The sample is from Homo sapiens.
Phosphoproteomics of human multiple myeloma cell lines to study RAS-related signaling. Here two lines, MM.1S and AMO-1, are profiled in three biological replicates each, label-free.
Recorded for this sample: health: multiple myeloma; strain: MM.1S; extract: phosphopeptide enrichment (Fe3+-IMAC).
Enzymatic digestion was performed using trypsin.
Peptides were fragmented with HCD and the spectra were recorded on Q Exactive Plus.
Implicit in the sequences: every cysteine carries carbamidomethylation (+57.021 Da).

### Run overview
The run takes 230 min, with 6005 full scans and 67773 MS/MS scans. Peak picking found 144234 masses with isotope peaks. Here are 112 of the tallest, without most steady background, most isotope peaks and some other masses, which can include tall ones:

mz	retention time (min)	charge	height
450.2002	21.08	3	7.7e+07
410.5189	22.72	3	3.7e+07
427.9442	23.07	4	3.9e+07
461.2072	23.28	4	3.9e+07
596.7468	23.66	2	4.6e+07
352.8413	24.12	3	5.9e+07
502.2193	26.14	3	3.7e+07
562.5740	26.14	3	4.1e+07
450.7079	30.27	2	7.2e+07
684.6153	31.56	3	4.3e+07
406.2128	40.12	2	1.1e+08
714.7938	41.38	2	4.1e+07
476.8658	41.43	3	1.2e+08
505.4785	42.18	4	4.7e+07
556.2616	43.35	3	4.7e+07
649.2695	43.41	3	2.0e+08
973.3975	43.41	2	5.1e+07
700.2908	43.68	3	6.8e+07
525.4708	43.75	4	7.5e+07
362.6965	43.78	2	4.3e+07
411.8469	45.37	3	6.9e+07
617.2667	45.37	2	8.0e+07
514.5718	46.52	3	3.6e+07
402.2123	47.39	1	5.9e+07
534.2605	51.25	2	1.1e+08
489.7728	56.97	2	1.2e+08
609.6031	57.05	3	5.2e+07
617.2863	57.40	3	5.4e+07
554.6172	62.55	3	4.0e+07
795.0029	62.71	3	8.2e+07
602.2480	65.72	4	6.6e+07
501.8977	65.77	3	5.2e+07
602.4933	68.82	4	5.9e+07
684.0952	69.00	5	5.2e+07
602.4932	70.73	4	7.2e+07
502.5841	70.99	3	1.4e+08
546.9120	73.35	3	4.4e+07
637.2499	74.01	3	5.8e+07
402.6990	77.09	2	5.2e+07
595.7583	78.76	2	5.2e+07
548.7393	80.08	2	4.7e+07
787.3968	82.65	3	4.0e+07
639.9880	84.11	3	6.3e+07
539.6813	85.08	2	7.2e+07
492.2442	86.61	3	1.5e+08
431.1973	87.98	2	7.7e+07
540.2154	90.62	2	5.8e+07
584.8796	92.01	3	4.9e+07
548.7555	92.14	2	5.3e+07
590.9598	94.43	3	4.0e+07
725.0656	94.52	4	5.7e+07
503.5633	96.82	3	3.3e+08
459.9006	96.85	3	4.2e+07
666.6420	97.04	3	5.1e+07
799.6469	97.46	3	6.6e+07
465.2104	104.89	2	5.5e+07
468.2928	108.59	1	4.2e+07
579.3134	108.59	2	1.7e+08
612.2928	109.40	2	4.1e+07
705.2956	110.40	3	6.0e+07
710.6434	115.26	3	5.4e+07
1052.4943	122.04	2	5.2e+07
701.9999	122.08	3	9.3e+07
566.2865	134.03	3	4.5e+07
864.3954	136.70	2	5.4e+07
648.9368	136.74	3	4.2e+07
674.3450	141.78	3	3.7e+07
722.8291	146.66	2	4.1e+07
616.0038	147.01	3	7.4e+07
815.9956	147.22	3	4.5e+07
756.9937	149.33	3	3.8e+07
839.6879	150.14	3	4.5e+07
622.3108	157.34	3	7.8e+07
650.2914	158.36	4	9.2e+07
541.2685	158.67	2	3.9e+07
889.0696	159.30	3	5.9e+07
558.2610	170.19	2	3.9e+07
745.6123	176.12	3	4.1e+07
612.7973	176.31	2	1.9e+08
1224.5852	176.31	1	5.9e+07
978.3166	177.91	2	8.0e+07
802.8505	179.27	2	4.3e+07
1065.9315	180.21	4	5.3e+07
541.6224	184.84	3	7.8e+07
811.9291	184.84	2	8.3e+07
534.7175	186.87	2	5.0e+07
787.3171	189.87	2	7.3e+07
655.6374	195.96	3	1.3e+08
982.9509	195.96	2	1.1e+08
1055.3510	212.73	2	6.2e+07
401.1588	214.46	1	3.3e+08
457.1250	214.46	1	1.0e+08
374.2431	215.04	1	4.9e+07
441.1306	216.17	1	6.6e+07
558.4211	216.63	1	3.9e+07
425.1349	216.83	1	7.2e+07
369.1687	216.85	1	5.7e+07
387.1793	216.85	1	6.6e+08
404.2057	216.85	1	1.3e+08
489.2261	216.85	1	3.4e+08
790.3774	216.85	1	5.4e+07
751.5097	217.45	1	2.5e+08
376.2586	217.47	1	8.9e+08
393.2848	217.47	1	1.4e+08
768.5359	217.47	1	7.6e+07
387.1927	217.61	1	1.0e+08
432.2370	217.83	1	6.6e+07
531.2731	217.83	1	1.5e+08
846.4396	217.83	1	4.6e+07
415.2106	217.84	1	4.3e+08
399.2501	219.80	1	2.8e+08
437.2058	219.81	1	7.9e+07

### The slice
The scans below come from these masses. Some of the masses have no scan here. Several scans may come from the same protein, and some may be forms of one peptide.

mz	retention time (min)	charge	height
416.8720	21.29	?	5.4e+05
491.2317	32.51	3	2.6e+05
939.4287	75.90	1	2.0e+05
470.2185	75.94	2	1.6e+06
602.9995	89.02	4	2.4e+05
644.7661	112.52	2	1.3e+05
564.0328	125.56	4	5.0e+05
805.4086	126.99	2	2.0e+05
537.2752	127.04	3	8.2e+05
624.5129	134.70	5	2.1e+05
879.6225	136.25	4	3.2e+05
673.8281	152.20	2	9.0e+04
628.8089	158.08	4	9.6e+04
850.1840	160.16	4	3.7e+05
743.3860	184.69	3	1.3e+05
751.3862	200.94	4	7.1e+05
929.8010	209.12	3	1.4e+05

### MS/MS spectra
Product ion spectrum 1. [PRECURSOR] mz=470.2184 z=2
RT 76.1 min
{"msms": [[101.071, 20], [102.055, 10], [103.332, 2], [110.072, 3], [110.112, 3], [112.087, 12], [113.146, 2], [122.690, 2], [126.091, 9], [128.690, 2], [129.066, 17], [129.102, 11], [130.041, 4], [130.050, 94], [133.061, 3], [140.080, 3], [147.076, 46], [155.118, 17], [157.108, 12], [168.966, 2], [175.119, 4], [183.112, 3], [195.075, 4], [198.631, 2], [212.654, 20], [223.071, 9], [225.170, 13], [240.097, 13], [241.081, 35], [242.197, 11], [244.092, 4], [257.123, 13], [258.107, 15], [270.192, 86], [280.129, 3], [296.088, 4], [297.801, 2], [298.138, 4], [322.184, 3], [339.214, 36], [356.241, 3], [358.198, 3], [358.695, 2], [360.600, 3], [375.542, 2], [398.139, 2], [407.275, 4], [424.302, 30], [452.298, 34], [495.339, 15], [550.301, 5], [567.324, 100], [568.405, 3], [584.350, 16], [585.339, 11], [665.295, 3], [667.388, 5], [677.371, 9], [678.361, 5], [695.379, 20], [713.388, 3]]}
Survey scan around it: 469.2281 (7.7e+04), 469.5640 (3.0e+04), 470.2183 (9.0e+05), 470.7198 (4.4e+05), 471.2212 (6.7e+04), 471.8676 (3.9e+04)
First choice: RIS(ph)LDQQ (95%)
Assignments:
567.324: b5-H3PO4
130.050: y1-NH3
270.192: b2
147.076: y1
339.214: b3-H3PO4
452.298: b4-H3PO4
695.379: b6-H3PO4
101.071: Q immonium
129.066: y1-H2O
258.107: y2-NH3
257.123: y2-H2O
112.087: R-NH3 immonium
242.197: a2
244.092: int DQ
665.295: b5

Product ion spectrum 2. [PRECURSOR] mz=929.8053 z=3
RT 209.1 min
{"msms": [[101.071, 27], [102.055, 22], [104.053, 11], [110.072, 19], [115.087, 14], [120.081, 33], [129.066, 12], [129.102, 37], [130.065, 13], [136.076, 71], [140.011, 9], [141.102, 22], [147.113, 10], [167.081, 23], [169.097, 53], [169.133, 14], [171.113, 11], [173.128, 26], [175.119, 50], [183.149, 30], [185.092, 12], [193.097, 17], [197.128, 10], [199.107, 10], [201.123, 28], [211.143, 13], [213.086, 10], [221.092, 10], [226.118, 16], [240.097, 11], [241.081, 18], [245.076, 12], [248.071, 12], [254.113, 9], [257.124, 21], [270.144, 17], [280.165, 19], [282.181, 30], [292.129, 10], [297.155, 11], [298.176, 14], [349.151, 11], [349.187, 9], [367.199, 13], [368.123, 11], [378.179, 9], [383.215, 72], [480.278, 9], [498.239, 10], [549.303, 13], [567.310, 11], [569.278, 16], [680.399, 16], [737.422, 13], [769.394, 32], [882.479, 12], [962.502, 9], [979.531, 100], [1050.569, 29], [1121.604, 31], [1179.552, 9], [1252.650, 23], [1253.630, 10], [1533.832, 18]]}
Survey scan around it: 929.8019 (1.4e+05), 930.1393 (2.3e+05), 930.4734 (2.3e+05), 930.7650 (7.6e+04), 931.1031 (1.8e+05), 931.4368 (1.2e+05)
First choice: SLS(ph)PSLLGYQQPALMAAPLSLADAHR (90%)
Assignments:
979.531: y9
383.215: y3
136.076: Y immonium
169.097: int PA
175.119: y1
769.394: y7
1121.604: y11
183.149: int PL-CO
282.181: int PAL
1050.569: y10
201.123: b2
101.071: Q immonium
173.128: a2
1252.650: y12
167.081: int PS-H2O
141.102: int PA-CO
257.124: int QQ
110.072: H immonium
280.165: int PSL-H2O
1533.832: y15
193.097: int GY-CO
270.144: b3-H3PO4
680.399: b7-H3PO4
569.278: y5
226.118: int QP
298.176: int PSL
211.143: int PL
367.199: b4-H3PO4
737.422: b8-H3PO4
185.092: int PS
882.479: y8
349.151: int GYQ
368.123: b3
104.053: M immonium
297.155: int QPA
567.310: b6-H3PO4
171.113: int LG
292.129: int YQ
498.239: y4
221.092: int GY
962.502: y9-NH3

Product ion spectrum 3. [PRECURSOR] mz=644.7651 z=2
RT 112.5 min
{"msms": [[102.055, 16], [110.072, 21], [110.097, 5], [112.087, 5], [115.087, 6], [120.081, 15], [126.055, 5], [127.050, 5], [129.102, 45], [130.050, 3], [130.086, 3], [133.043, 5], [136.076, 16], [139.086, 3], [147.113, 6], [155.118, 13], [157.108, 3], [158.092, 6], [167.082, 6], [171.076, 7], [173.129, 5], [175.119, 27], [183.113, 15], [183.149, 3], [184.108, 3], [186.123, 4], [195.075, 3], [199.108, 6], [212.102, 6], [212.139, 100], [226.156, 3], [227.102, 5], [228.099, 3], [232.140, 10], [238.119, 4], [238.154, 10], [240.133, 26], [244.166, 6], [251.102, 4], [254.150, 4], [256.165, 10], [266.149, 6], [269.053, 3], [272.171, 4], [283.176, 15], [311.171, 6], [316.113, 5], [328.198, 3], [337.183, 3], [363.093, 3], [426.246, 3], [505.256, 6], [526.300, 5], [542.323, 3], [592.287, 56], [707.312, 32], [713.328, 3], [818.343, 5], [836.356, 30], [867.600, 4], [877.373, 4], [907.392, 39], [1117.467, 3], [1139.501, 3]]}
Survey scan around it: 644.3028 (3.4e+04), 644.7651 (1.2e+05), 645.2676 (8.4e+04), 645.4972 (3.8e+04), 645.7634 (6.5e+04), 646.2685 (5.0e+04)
First choice: TS(ph)LAEDSCLGR (90%) / T(ph)SLAEDSCLGR (5%)
The fragments leave the site open.
Assignments for the first candidate:
592.287: y5
907.392: y8
707.312: y6
836.356: y7
175.119: y1
102.055: E immonium
232.140: y2
171.076: b2-H3PO4
505.256: y4
158.092: y1-NH3
133.043: C(cam) immonium
112.087: R-NH3 immonium
316.113: int AED
818.343: y7-H2O
269.053: b2
328.198: y3-NH3
157.108: y1-H2O

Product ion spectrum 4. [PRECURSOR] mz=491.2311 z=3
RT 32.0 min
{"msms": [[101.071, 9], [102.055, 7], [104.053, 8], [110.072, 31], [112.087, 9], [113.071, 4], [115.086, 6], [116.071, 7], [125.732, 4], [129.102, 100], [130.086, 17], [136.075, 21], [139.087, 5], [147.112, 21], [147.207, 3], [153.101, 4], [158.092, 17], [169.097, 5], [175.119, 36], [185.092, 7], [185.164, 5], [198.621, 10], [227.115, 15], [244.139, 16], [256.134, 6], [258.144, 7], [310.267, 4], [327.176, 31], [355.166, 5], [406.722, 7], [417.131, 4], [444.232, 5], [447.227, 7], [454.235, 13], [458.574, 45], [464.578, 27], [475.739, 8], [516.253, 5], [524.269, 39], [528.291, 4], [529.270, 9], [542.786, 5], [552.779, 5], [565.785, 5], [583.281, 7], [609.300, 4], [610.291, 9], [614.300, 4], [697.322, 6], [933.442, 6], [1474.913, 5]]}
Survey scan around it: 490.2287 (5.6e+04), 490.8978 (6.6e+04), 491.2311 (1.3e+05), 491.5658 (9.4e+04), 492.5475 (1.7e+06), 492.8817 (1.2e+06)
First choice: SRT(ph)PPRSYNASR (99%)
Assignments:
458.574: prec-H3PO4³⁺
524.269: y9²⁺
175.119: y1
327.176: b3-H3PO4
136.075: Y immonium
158.092: y1-NH3
244.139: b2
227.115: b2-NH3
112.087: R-NH3 immonium
610.291: y5
475.739: y8²⁺
447.227: y4
933.442: y8-NH3
697.322: y6
565.785: y10-H3PO4²⁺

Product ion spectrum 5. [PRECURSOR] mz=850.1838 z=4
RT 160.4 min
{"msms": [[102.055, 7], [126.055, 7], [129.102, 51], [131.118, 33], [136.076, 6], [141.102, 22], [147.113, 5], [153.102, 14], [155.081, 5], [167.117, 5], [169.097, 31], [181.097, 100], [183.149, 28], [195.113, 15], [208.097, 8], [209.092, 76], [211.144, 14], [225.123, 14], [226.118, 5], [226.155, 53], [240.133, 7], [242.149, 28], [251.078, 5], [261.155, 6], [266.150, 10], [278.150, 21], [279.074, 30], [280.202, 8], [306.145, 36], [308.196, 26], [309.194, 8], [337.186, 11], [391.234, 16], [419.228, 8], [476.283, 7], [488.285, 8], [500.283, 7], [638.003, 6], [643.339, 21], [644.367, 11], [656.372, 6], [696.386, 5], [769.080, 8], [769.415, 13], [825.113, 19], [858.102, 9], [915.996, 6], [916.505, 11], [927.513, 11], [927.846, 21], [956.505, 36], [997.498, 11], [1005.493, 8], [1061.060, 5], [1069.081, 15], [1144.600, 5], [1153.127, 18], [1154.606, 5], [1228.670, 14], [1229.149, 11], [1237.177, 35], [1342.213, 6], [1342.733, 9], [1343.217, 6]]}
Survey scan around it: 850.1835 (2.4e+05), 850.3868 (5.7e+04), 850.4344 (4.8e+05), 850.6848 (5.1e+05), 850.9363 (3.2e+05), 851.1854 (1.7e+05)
First choice: LQPT(ph)PPIPAPAPKPAAPPRPLDRES(ph)PGVENK (90%)
Assignments:
129.102: y1-H2O
956.505: y18-H3PO4²⁺
242.149: b2
643.339: y6
1153.127: y22-H3PO4²⁺
1069.081: y20-H3PO4²⁺
225.123: b2-NH3
997.498: y9-H3PO4
1005.493: y18²⁺
102.055: E immonium
261.155: y2
147.113: y1

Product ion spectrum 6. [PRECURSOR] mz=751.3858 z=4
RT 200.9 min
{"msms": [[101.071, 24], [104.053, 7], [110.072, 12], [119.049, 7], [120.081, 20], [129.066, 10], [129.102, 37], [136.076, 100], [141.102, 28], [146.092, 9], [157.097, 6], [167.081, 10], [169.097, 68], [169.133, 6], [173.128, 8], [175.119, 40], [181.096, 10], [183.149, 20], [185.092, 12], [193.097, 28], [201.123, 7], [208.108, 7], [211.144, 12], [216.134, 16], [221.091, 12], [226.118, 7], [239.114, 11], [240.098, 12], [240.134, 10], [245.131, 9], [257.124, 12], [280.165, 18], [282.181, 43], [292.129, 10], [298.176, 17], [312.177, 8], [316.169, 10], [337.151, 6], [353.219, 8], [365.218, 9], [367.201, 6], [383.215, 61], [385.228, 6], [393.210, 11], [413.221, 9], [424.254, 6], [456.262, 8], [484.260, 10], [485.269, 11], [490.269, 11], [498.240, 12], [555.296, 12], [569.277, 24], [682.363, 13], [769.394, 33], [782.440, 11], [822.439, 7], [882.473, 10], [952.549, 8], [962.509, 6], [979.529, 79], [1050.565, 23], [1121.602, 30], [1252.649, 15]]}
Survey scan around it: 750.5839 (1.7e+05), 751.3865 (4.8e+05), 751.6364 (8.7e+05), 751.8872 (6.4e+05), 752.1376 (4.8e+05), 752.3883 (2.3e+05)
Compared with scan 2, this peptide measures about 215.12 Da heavier. The peaks in common include that scan's y4, y5, y7, y8, y9, y10, y11 and y12.
First choice: SKSLS(ph)PSLLGYQQPALMAAPLSLADAHR (70%) / SKS(ph)LSPSLLGYQQPALMAAPLSLADAHR (20%) / SKSLSPS(ph)LLGYQQPALMAAPLSLADAHR (10%)
The fragments leave the site open.
Assignments for the first candidate:
136.076: Y immonium
979.529: y9
169.097: int PA
383.215: y3
282.181: int PAL
175.119: y1
769.394: y7
1121.602: y11
141.102: int PA-CO
193.097: int GY-CO
569.277: y5
101.071: Q immonium
1050.565: y10
183.149: int PL-CO
280.165: int PSL-H2O
298.176: int PSL
216.134: b2
1252.649: y12
682.363: y6
110.072: H immonium
221.091: int GY
185.092: int PS
498.240: y4
211.144: int PL
555.296: int PALMAA
257.124: int QQ
485.269: b5-H3PO4
782.440: b8-H3PO4
490.269: y9²⁺
316.169: int ALM
292.129: b5²⁺
167.081: int PS-H2O
240.134: int AAP
484.260: int PALMA
882.473: y8
245.131: int LM
413.221: int PALM
952.549: b10-H3PO4
173.128: int SL-CO
312.177: y2
353.219: int AAPL
201.123: int SL
822.439: y16-H2O²⁺
104.053: M immonium
226.118: int QP
157.097: int PS-CO
962.509: y9-NH3

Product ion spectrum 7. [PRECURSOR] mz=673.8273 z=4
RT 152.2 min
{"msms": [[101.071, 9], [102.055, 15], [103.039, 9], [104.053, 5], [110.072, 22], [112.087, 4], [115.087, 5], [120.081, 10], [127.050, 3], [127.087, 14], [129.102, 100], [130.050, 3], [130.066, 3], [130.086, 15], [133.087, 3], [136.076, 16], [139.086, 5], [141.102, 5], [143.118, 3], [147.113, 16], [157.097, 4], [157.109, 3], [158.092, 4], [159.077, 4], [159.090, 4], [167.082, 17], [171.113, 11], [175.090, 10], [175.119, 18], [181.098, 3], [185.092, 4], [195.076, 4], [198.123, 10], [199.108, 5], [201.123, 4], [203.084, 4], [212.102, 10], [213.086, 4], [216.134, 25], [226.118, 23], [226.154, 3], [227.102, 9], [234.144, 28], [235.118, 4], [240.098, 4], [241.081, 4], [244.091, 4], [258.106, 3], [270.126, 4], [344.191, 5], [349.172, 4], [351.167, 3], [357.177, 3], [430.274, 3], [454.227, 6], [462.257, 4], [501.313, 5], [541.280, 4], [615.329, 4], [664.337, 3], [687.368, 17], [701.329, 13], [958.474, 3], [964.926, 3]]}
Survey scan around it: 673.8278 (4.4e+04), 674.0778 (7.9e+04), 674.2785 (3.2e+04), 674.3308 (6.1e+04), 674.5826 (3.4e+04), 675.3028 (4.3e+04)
First choice: SKQEVMVRPPTVMS(ph)PSGNPQLDSK (70%) / SKQEVMVRPPTVMSPS(ph)GNPQLDSK (10%) / S(ph)KQEVMVRPPTVMSPSGNPQLDSK (5%)
The fragments leave the site open.
Assignments for the first candidate:
129.102: y1-H2O
234.144: y2
216.134: b2
687.368: y6
147.113: y1
130.086: y1-NH3
102.055: E immonium
198.123: b2-H2O
175.090: y3²⁺
101.071: Q immonium
454.227: int PQLD
199.108: b2-NH3
344.191: b3
104.053: M immonium
462.257: y4
112.087: R-NH3 immonium
349.172: y3
357.177: int QEV

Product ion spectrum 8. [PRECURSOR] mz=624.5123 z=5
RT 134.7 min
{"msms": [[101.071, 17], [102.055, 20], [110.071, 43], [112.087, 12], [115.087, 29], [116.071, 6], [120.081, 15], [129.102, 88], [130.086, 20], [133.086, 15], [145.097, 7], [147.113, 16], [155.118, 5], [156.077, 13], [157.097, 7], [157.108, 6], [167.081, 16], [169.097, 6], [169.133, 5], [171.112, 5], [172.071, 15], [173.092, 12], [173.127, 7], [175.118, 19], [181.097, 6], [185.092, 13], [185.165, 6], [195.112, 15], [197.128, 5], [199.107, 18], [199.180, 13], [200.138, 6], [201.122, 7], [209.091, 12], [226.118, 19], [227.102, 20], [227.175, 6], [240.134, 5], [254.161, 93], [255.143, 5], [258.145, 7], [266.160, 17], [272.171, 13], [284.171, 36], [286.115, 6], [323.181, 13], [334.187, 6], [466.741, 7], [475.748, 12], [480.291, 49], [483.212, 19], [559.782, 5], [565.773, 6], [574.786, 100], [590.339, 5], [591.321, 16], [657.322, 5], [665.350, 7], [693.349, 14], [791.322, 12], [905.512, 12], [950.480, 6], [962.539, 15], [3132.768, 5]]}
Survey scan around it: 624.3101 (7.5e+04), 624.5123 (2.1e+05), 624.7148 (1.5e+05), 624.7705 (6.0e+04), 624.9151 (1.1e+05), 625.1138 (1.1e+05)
First choice: RPS(ph)CPLKEPSPQNGNITAQGPSIQPVHK at M+1 (75%) / RPS(ph)CPLKEPSPQN(deam)GNITAQGPSIQPVHK (10%)
The 1 Da shift has two readings: isotope or deamidation.
Assignments for the first candidate:
254.161: b2
129.102: y1-H2O
480.291: y4
110.071: H immonium
284.171: y2
130.086: y1-NH3
102.055: E immonium
483.212: b4-H3PO4
266.160: y2-H2O
101.071: Q immonium
591.321: y5-NH3
147.113: y1
962.539: y9
693.349: b6-H3PO4
323.181: b3-H3PO4
475.748: b8-H3PO4²⁺
905.512: y8
791.322: b6
112.087: R-NH3 immonium
950.480: b8-H3PO4
334.187: int PVH
286.115: int NGN

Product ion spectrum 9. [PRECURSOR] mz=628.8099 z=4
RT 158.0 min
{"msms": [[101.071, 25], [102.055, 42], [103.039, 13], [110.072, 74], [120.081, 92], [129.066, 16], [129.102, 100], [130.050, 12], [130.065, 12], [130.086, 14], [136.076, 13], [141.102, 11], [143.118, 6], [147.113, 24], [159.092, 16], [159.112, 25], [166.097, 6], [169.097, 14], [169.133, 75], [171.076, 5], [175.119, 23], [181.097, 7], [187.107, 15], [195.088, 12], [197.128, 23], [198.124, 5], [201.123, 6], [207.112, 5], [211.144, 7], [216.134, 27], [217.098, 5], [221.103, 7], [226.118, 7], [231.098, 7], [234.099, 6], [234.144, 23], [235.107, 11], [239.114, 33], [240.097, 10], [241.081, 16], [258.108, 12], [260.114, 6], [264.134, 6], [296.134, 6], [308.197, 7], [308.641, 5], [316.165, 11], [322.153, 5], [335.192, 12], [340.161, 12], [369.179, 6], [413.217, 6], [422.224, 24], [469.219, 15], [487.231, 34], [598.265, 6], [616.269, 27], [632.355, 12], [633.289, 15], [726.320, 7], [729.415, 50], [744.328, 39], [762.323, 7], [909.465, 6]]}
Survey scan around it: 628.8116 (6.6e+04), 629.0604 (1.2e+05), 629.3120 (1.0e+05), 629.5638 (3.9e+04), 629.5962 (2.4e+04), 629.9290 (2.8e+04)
First choice: HTTFEQPVFSVSKQS(ph)PPISTSK (75%) / HTTFEQPVFS(ph)VSKQSPPISTSK (15%) / HTTFEQPVFSVS(ph)KQSPPISTSK (10%)
The fragments leave the site open.
Assignments for the first candidate:
129.102: y1-H2O
120.081: F immonium
169.133: int PV-CO
110.072: H immonium
729.415: y7
102.055: E immonium
744.328: b6
487.231: b4
239.114: b2
216.134: y2-H2O
616.269: b5
101.071: Q immonium
159.112: int SV-CO
422.224: y4
147.113: y1
234.144: y2
197.128: int PV
159.092: y3-H2O²⁺
187.107: int SV
469.219: b4-H2O
130.086: y1-NH3
169.097: int SV-H2O
632.355: y6
258.108: int EQ
340.161: b3
335.192: y3
235.107: int FS
240.097: int EQ-H2O
726.320: b6-H2O
221.103: b2-H2O
211.144: int PI
226.118: int QP
308.197: int PPI
201.123: int IS
598.265: b5-H2O
207.112: int FS-CO
308.641: b5²⁺
322.153: b3-H2O
217.098: int FS-H2O
198.124: int QP-CO

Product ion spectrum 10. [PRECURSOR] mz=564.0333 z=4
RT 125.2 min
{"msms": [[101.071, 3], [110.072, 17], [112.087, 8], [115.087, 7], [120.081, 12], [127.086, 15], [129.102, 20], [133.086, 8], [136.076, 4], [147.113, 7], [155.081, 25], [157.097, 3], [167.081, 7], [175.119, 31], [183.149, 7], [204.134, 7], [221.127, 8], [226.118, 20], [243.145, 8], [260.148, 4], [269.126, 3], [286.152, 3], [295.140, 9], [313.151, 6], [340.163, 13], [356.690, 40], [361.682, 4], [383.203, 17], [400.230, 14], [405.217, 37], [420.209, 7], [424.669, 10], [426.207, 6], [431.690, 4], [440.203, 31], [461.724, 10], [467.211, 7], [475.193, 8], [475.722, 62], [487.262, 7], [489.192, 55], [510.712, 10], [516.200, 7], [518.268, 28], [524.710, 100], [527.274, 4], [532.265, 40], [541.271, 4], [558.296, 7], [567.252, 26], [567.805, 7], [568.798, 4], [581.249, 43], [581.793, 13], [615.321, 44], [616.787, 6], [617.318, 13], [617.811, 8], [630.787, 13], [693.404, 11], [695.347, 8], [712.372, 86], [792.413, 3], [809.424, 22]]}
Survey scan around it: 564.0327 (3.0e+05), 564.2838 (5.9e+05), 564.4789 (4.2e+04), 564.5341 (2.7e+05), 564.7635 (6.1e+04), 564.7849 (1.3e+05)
First choice: RRHS(ph)CAEALVALPPGASPQR (99%)
Assignments:
524.710: b8²⁺
712.372: y7
475.722: b8-H3PO4²⁺
489.192: b7²⁺
615.321: y6
581.249: b9²⁺
532.265: b9-H3PO4²⁺
356.690: y7²⁺
405.217: y8²⁺
175.119: y1
440.203: b7-H3PO4²⁺
155.081: int PG
809.424: y8
226.118: int PQ
110.072: H immonium
383.203: y3-NH3
127.086: int PG-CO
400.230: y3
630.787: b10²⁺
581.793: b10-H3PO4²⁺
617.318: b11-H3PO4²⁺
340.163: b5-H3PO4²⁺
424.669: b6²⁺
295.140: int SPQ-H2O
695.347: y7-NH3
112.087: R-NH3 immonium
487.262: y4
558.296: y5
516.200: b8-NH3²⁺
313.151: int SPQ
541.271: y5-NH3
260.148: b4-H3PO4²⁺
101.071: Q immonium
286.152: y2-NH3

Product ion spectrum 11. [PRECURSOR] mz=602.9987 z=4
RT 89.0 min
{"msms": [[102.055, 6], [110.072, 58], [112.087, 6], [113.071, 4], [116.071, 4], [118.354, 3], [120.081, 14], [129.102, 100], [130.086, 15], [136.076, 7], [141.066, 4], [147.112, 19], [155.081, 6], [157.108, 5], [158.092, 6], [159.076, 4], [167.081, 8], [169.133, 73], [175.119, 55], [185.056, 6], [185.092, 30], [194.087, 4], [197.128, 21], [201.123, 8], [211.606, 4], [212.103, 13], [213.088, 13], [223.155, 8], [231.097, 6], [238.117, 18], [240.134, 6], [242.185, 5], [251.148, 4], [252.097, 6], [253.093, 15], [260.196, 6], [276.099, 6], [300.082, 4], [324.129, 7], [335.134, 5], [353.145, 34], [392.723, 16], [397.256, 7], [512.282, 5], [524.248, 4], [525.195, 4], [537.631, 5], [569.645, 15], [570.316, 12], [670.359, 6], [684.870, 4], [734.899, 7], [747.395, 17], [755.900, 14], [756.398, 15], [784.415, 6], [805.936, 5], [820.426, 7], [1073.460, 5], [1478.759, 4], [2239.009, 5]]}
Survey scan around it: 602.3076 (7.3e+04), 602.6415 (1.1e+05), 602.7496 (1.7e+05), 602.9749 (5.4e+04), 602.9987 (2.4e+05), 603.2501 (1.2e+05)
First choice: DPGT(ph)PNDDSDIKECNSADHIK at M+1 (70%) / DPGTPNDDS(ph)DIKECNSADHIK at M+1 (15%)
The fragments leave the site open.
Assignments for the first candidate:
129.102: y1-H2O
110.072: H immonium
353.145: b4-H3PO4
185.092: a2
147.112: y1
130.086: y1-NH3
213.088: b2
324.129: int ADH
397.256: y3
252.097: b3-H2O
260.196: y2
102.055: E immonium
1073.460: y9
512.282: y4
242.185: y2-H2O

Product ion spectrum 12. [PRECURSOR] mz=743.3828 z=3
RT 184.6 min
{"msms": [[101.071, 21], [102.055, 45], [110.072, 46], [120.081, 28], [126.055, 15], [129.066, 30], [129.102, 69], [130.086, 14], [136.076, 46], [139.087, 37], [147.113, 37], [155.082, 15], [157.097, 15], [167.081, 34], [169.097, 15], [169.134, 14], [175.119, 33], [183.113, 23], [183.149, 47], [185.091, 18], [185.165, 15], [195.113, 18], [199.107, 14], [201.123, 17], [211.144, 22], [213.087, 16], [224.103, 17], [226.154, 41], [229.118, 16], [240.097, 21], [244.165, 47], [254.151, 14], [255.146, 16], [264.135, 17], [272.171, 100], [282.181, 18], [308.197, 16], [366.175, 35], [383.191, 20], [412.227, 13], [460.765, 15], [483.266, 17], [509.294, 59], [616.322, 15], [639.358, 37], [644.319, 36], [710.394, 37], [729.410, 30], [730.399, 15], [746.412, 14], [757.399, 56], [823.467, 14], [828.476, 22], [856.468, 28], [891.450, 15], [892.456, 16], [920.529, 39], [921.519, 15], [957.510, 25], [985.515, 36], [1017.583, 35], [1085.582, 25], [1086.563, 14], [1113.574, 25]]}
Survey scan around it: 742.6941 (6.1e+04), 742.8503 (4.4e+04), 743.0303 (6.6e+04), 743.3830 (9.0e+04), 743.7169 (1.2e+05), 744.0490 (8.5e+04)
First choice: MRDAGLLVEQPPLAGVAAS(ph)PR (99%)
Assignments:
272.171: y2
509.294: y11-H3PO4²⁺
757.399: b7
102.055: E immonium
920.529: y10-H3PO4
710.394: y8-H3PO4
639.358: y7-H3PO4
644.319: b6
985.515: b9
1017.583: y11-H3PO4
175.119: y1
729.410: a7
856.468: b8
1113.574: b10
1085.582: a10
828.476: a8
101.071: Q immonium
282.181: int PLA
483.266: y5-H3PO4
255.146: y2-NH3
308.197: int PPL
616.322: a6
460.765: y10-H3PO4²⁺
746.412: b14²⁺
412.227: y4-H3PO4

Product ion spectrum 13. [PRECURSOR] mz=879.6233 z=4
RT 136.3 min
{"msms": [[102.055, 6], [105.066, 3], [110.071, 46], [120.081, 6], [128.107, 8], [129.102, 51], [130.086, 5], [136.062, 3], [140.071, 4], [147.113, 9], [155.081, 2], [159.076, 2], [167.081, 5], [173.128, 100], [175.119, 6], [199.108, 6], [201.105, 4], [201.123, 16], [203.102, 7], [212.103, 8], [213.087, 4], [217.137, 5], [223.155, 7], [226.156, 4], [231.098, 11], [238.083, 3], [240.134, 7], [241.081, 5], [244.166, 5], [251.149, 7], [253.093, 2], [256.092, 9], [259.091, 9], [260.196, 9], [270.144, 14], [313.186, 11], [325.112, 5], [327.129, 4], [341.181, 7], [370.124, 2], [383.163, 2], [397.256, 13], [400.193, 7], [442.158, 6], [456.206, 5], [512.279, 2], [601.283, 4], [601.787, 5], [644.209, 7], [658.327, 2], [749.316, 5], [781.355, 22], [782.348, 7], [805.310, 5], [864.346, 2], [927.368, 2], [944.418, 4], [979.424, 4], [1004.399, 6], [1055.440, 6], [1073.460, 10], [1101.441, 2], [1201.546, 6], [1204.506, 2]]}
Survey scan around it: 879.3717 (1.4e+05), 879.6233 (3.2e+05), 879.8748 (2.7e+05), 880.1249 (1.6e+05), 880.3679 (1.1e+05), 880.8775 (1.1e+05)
First choice: SIS(ph)ADSFDQRDPGTPNDDSDIKECNSADHIK at M+1 (50%) / SISADSFDQRDPGT(ph)PNDDSDIKECNSADHIK at M+1 (25%) / SISADS(ph)FDQRDPGTPNDDSDIKECNSADHIK at M+1 (15%)
The fragments leave the site open.
Assignments for the first candidate:
173.128: a2
129.102: y1-H2O
110.071: H immonium
201.123: b2
270.144: b3-H3PO4
397.256: y3
1073.460: y9
147.113: y1
260.196: y2
212.103: int PN
223.155: int HI-CO
341.181: b4-H3PO4
400.193: int DQR
644.209: int PNDDSD
251.149: int HI
442.158: int PNDD
120.081: F immonium
199.108: int TP
1201.546: y10
1055.440: y9-H2O
102.055: E immonium
456.206: b5-H3PO4
130.086: y1-NH3
601.787: y10²⁺ iso1
944.418: y8
601.283: y10²⁺
327.129: int PND
213.087: int DP
979.424: y17²⁺
159.076: int GT
253.093: int DH
512.279: y4
155.081: int PG
1204.506: b11-H3PO4

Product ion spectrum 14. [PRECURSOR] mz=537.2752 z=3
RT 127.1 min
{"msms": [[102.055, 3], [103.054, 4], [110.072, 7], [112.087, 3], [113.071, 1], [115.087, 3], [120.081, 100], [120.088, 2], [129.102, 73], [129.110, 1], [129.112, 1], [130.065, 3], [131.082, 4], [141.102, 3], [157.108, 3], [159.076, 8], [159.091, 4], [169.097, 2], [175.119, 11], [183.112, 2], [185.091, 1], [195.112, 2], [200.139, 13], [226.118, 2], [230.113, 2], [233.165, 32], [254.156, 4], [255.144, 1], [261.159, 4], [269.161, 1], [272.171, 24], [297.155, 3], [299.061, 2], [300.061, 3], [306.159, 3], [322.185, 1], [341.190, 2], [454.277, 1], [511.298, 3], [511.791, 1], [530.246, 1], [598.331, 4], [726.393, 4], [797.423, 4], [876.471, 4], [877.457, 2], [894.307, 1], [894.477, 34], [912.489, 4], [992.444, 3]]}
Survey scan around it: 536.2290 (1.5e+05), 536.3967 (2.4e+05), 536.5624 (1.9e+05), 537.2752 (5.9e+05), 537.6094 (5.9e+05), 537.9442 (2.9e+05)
First choice: FLSAAKPAGASGLS(ph)PR (98%)
Assignments:
120.081: F immonium
894.477: y10-H3PO4
233.165: a2
272.171: y2
200.139: int AK
175.119: y1
159.076: int SA
261.159: b2
131.082: int SA-CO
598.331: y6-H3PO4
797.423: y9-H3PO4
726.393: y8-H3PO4
511.298: y5-H3PO4
141.102: int PA-CO
297.155: int PAGA
112.087: R-NH3 immonium
992.444: y10
157.108: y1-H2O
230.113: int SAA
169.097: int PA
341.190: y3-H3PO4
226.118: int PAG
129.112: R immonium
255.144: y2-NH3
511.791: y11-H3PO4²⁺
454.277: y4-H3PO4

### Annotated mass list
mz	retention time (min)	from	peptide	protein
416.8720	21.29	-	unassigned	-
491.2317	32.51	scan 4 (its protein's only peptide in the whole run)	SRT(ph)PPRSYNASR	SREK1 (rests on one peptide)
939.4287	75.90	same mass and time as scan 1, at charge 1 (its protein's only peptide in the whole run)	RIS(ph)LDQQ	RCHY1 (rests on one peptide)
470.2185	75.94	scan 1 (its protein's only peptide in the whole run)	RIS(ph)LDQQ	RCHY1 (rests on one peptide)
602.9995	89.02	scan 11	DPGT(ph)PNDDSDIKECNSADHIK at M+1 (site uncertain)	BCL9
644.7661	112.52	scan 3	TS(ph)LAEDSCLGR (site uncertain)	NFATC2
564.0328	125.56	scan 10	RRHS(ph)CAEALVALPPGASPQR	NFATC2
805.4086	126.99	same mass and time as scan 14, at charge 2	FLSAAKPAGASGLS(ph)PR	NFATC2
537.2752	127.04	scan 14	FLSAAKPAGASGLS(ph)PR	NFATC2
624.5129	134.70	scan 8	RPS(ph)CPLKEPSPQNGNITAQGPSIQPVHK at M+1 (uncertain)	RASSF4
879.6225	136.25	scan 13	SIS(ph)ADSFDQRDPGTPNDDSDIKECNSADHIK at M+1 (site uncertain)	BCL9
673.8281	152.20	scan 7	SKQEVMVRPPTVMS(ph)PSGNPQLDSK (site uncertain)	BCL9
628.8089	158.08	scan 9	HTTFEQPVFSVSKQS(ph)PPISTSK (site uncertain)	TTK
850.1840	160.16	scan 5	LQPT(ph)PPIPAPAPKPAAPPRPLDRES(ph)PGVENK	BCL9
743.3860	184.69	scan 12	MRDAGLLVEQPPLAGVAAS(ph)PR	NFATC2
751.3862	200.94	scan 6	SKSLS(ph)PSLLGYQQPALMAAPLSLADAHR (site uncertain)	NFATC2
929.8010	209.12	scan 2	SLS(ph)PSLLGYQQPALMAAPLSLADAHR	NFATC2

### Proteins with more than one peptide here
- Scans 2, 3, 6, 10, 12 and 14: 6 peptides of Nuclear factor of activated T-cells, cytoplasmic 2 (NFATC2, Q13469). These scans cover residues 97-112, 130-150, 224-234, 252-271 and 755-782 of its 925 residues.
- Scans 5, 7, 11 and 13: 4 peptides of B-cell CLL/lymphoma 9 protein (BCL9, O00512). These scans cover residues 22-45, 102-132 and 254-284 of its 1426 residues.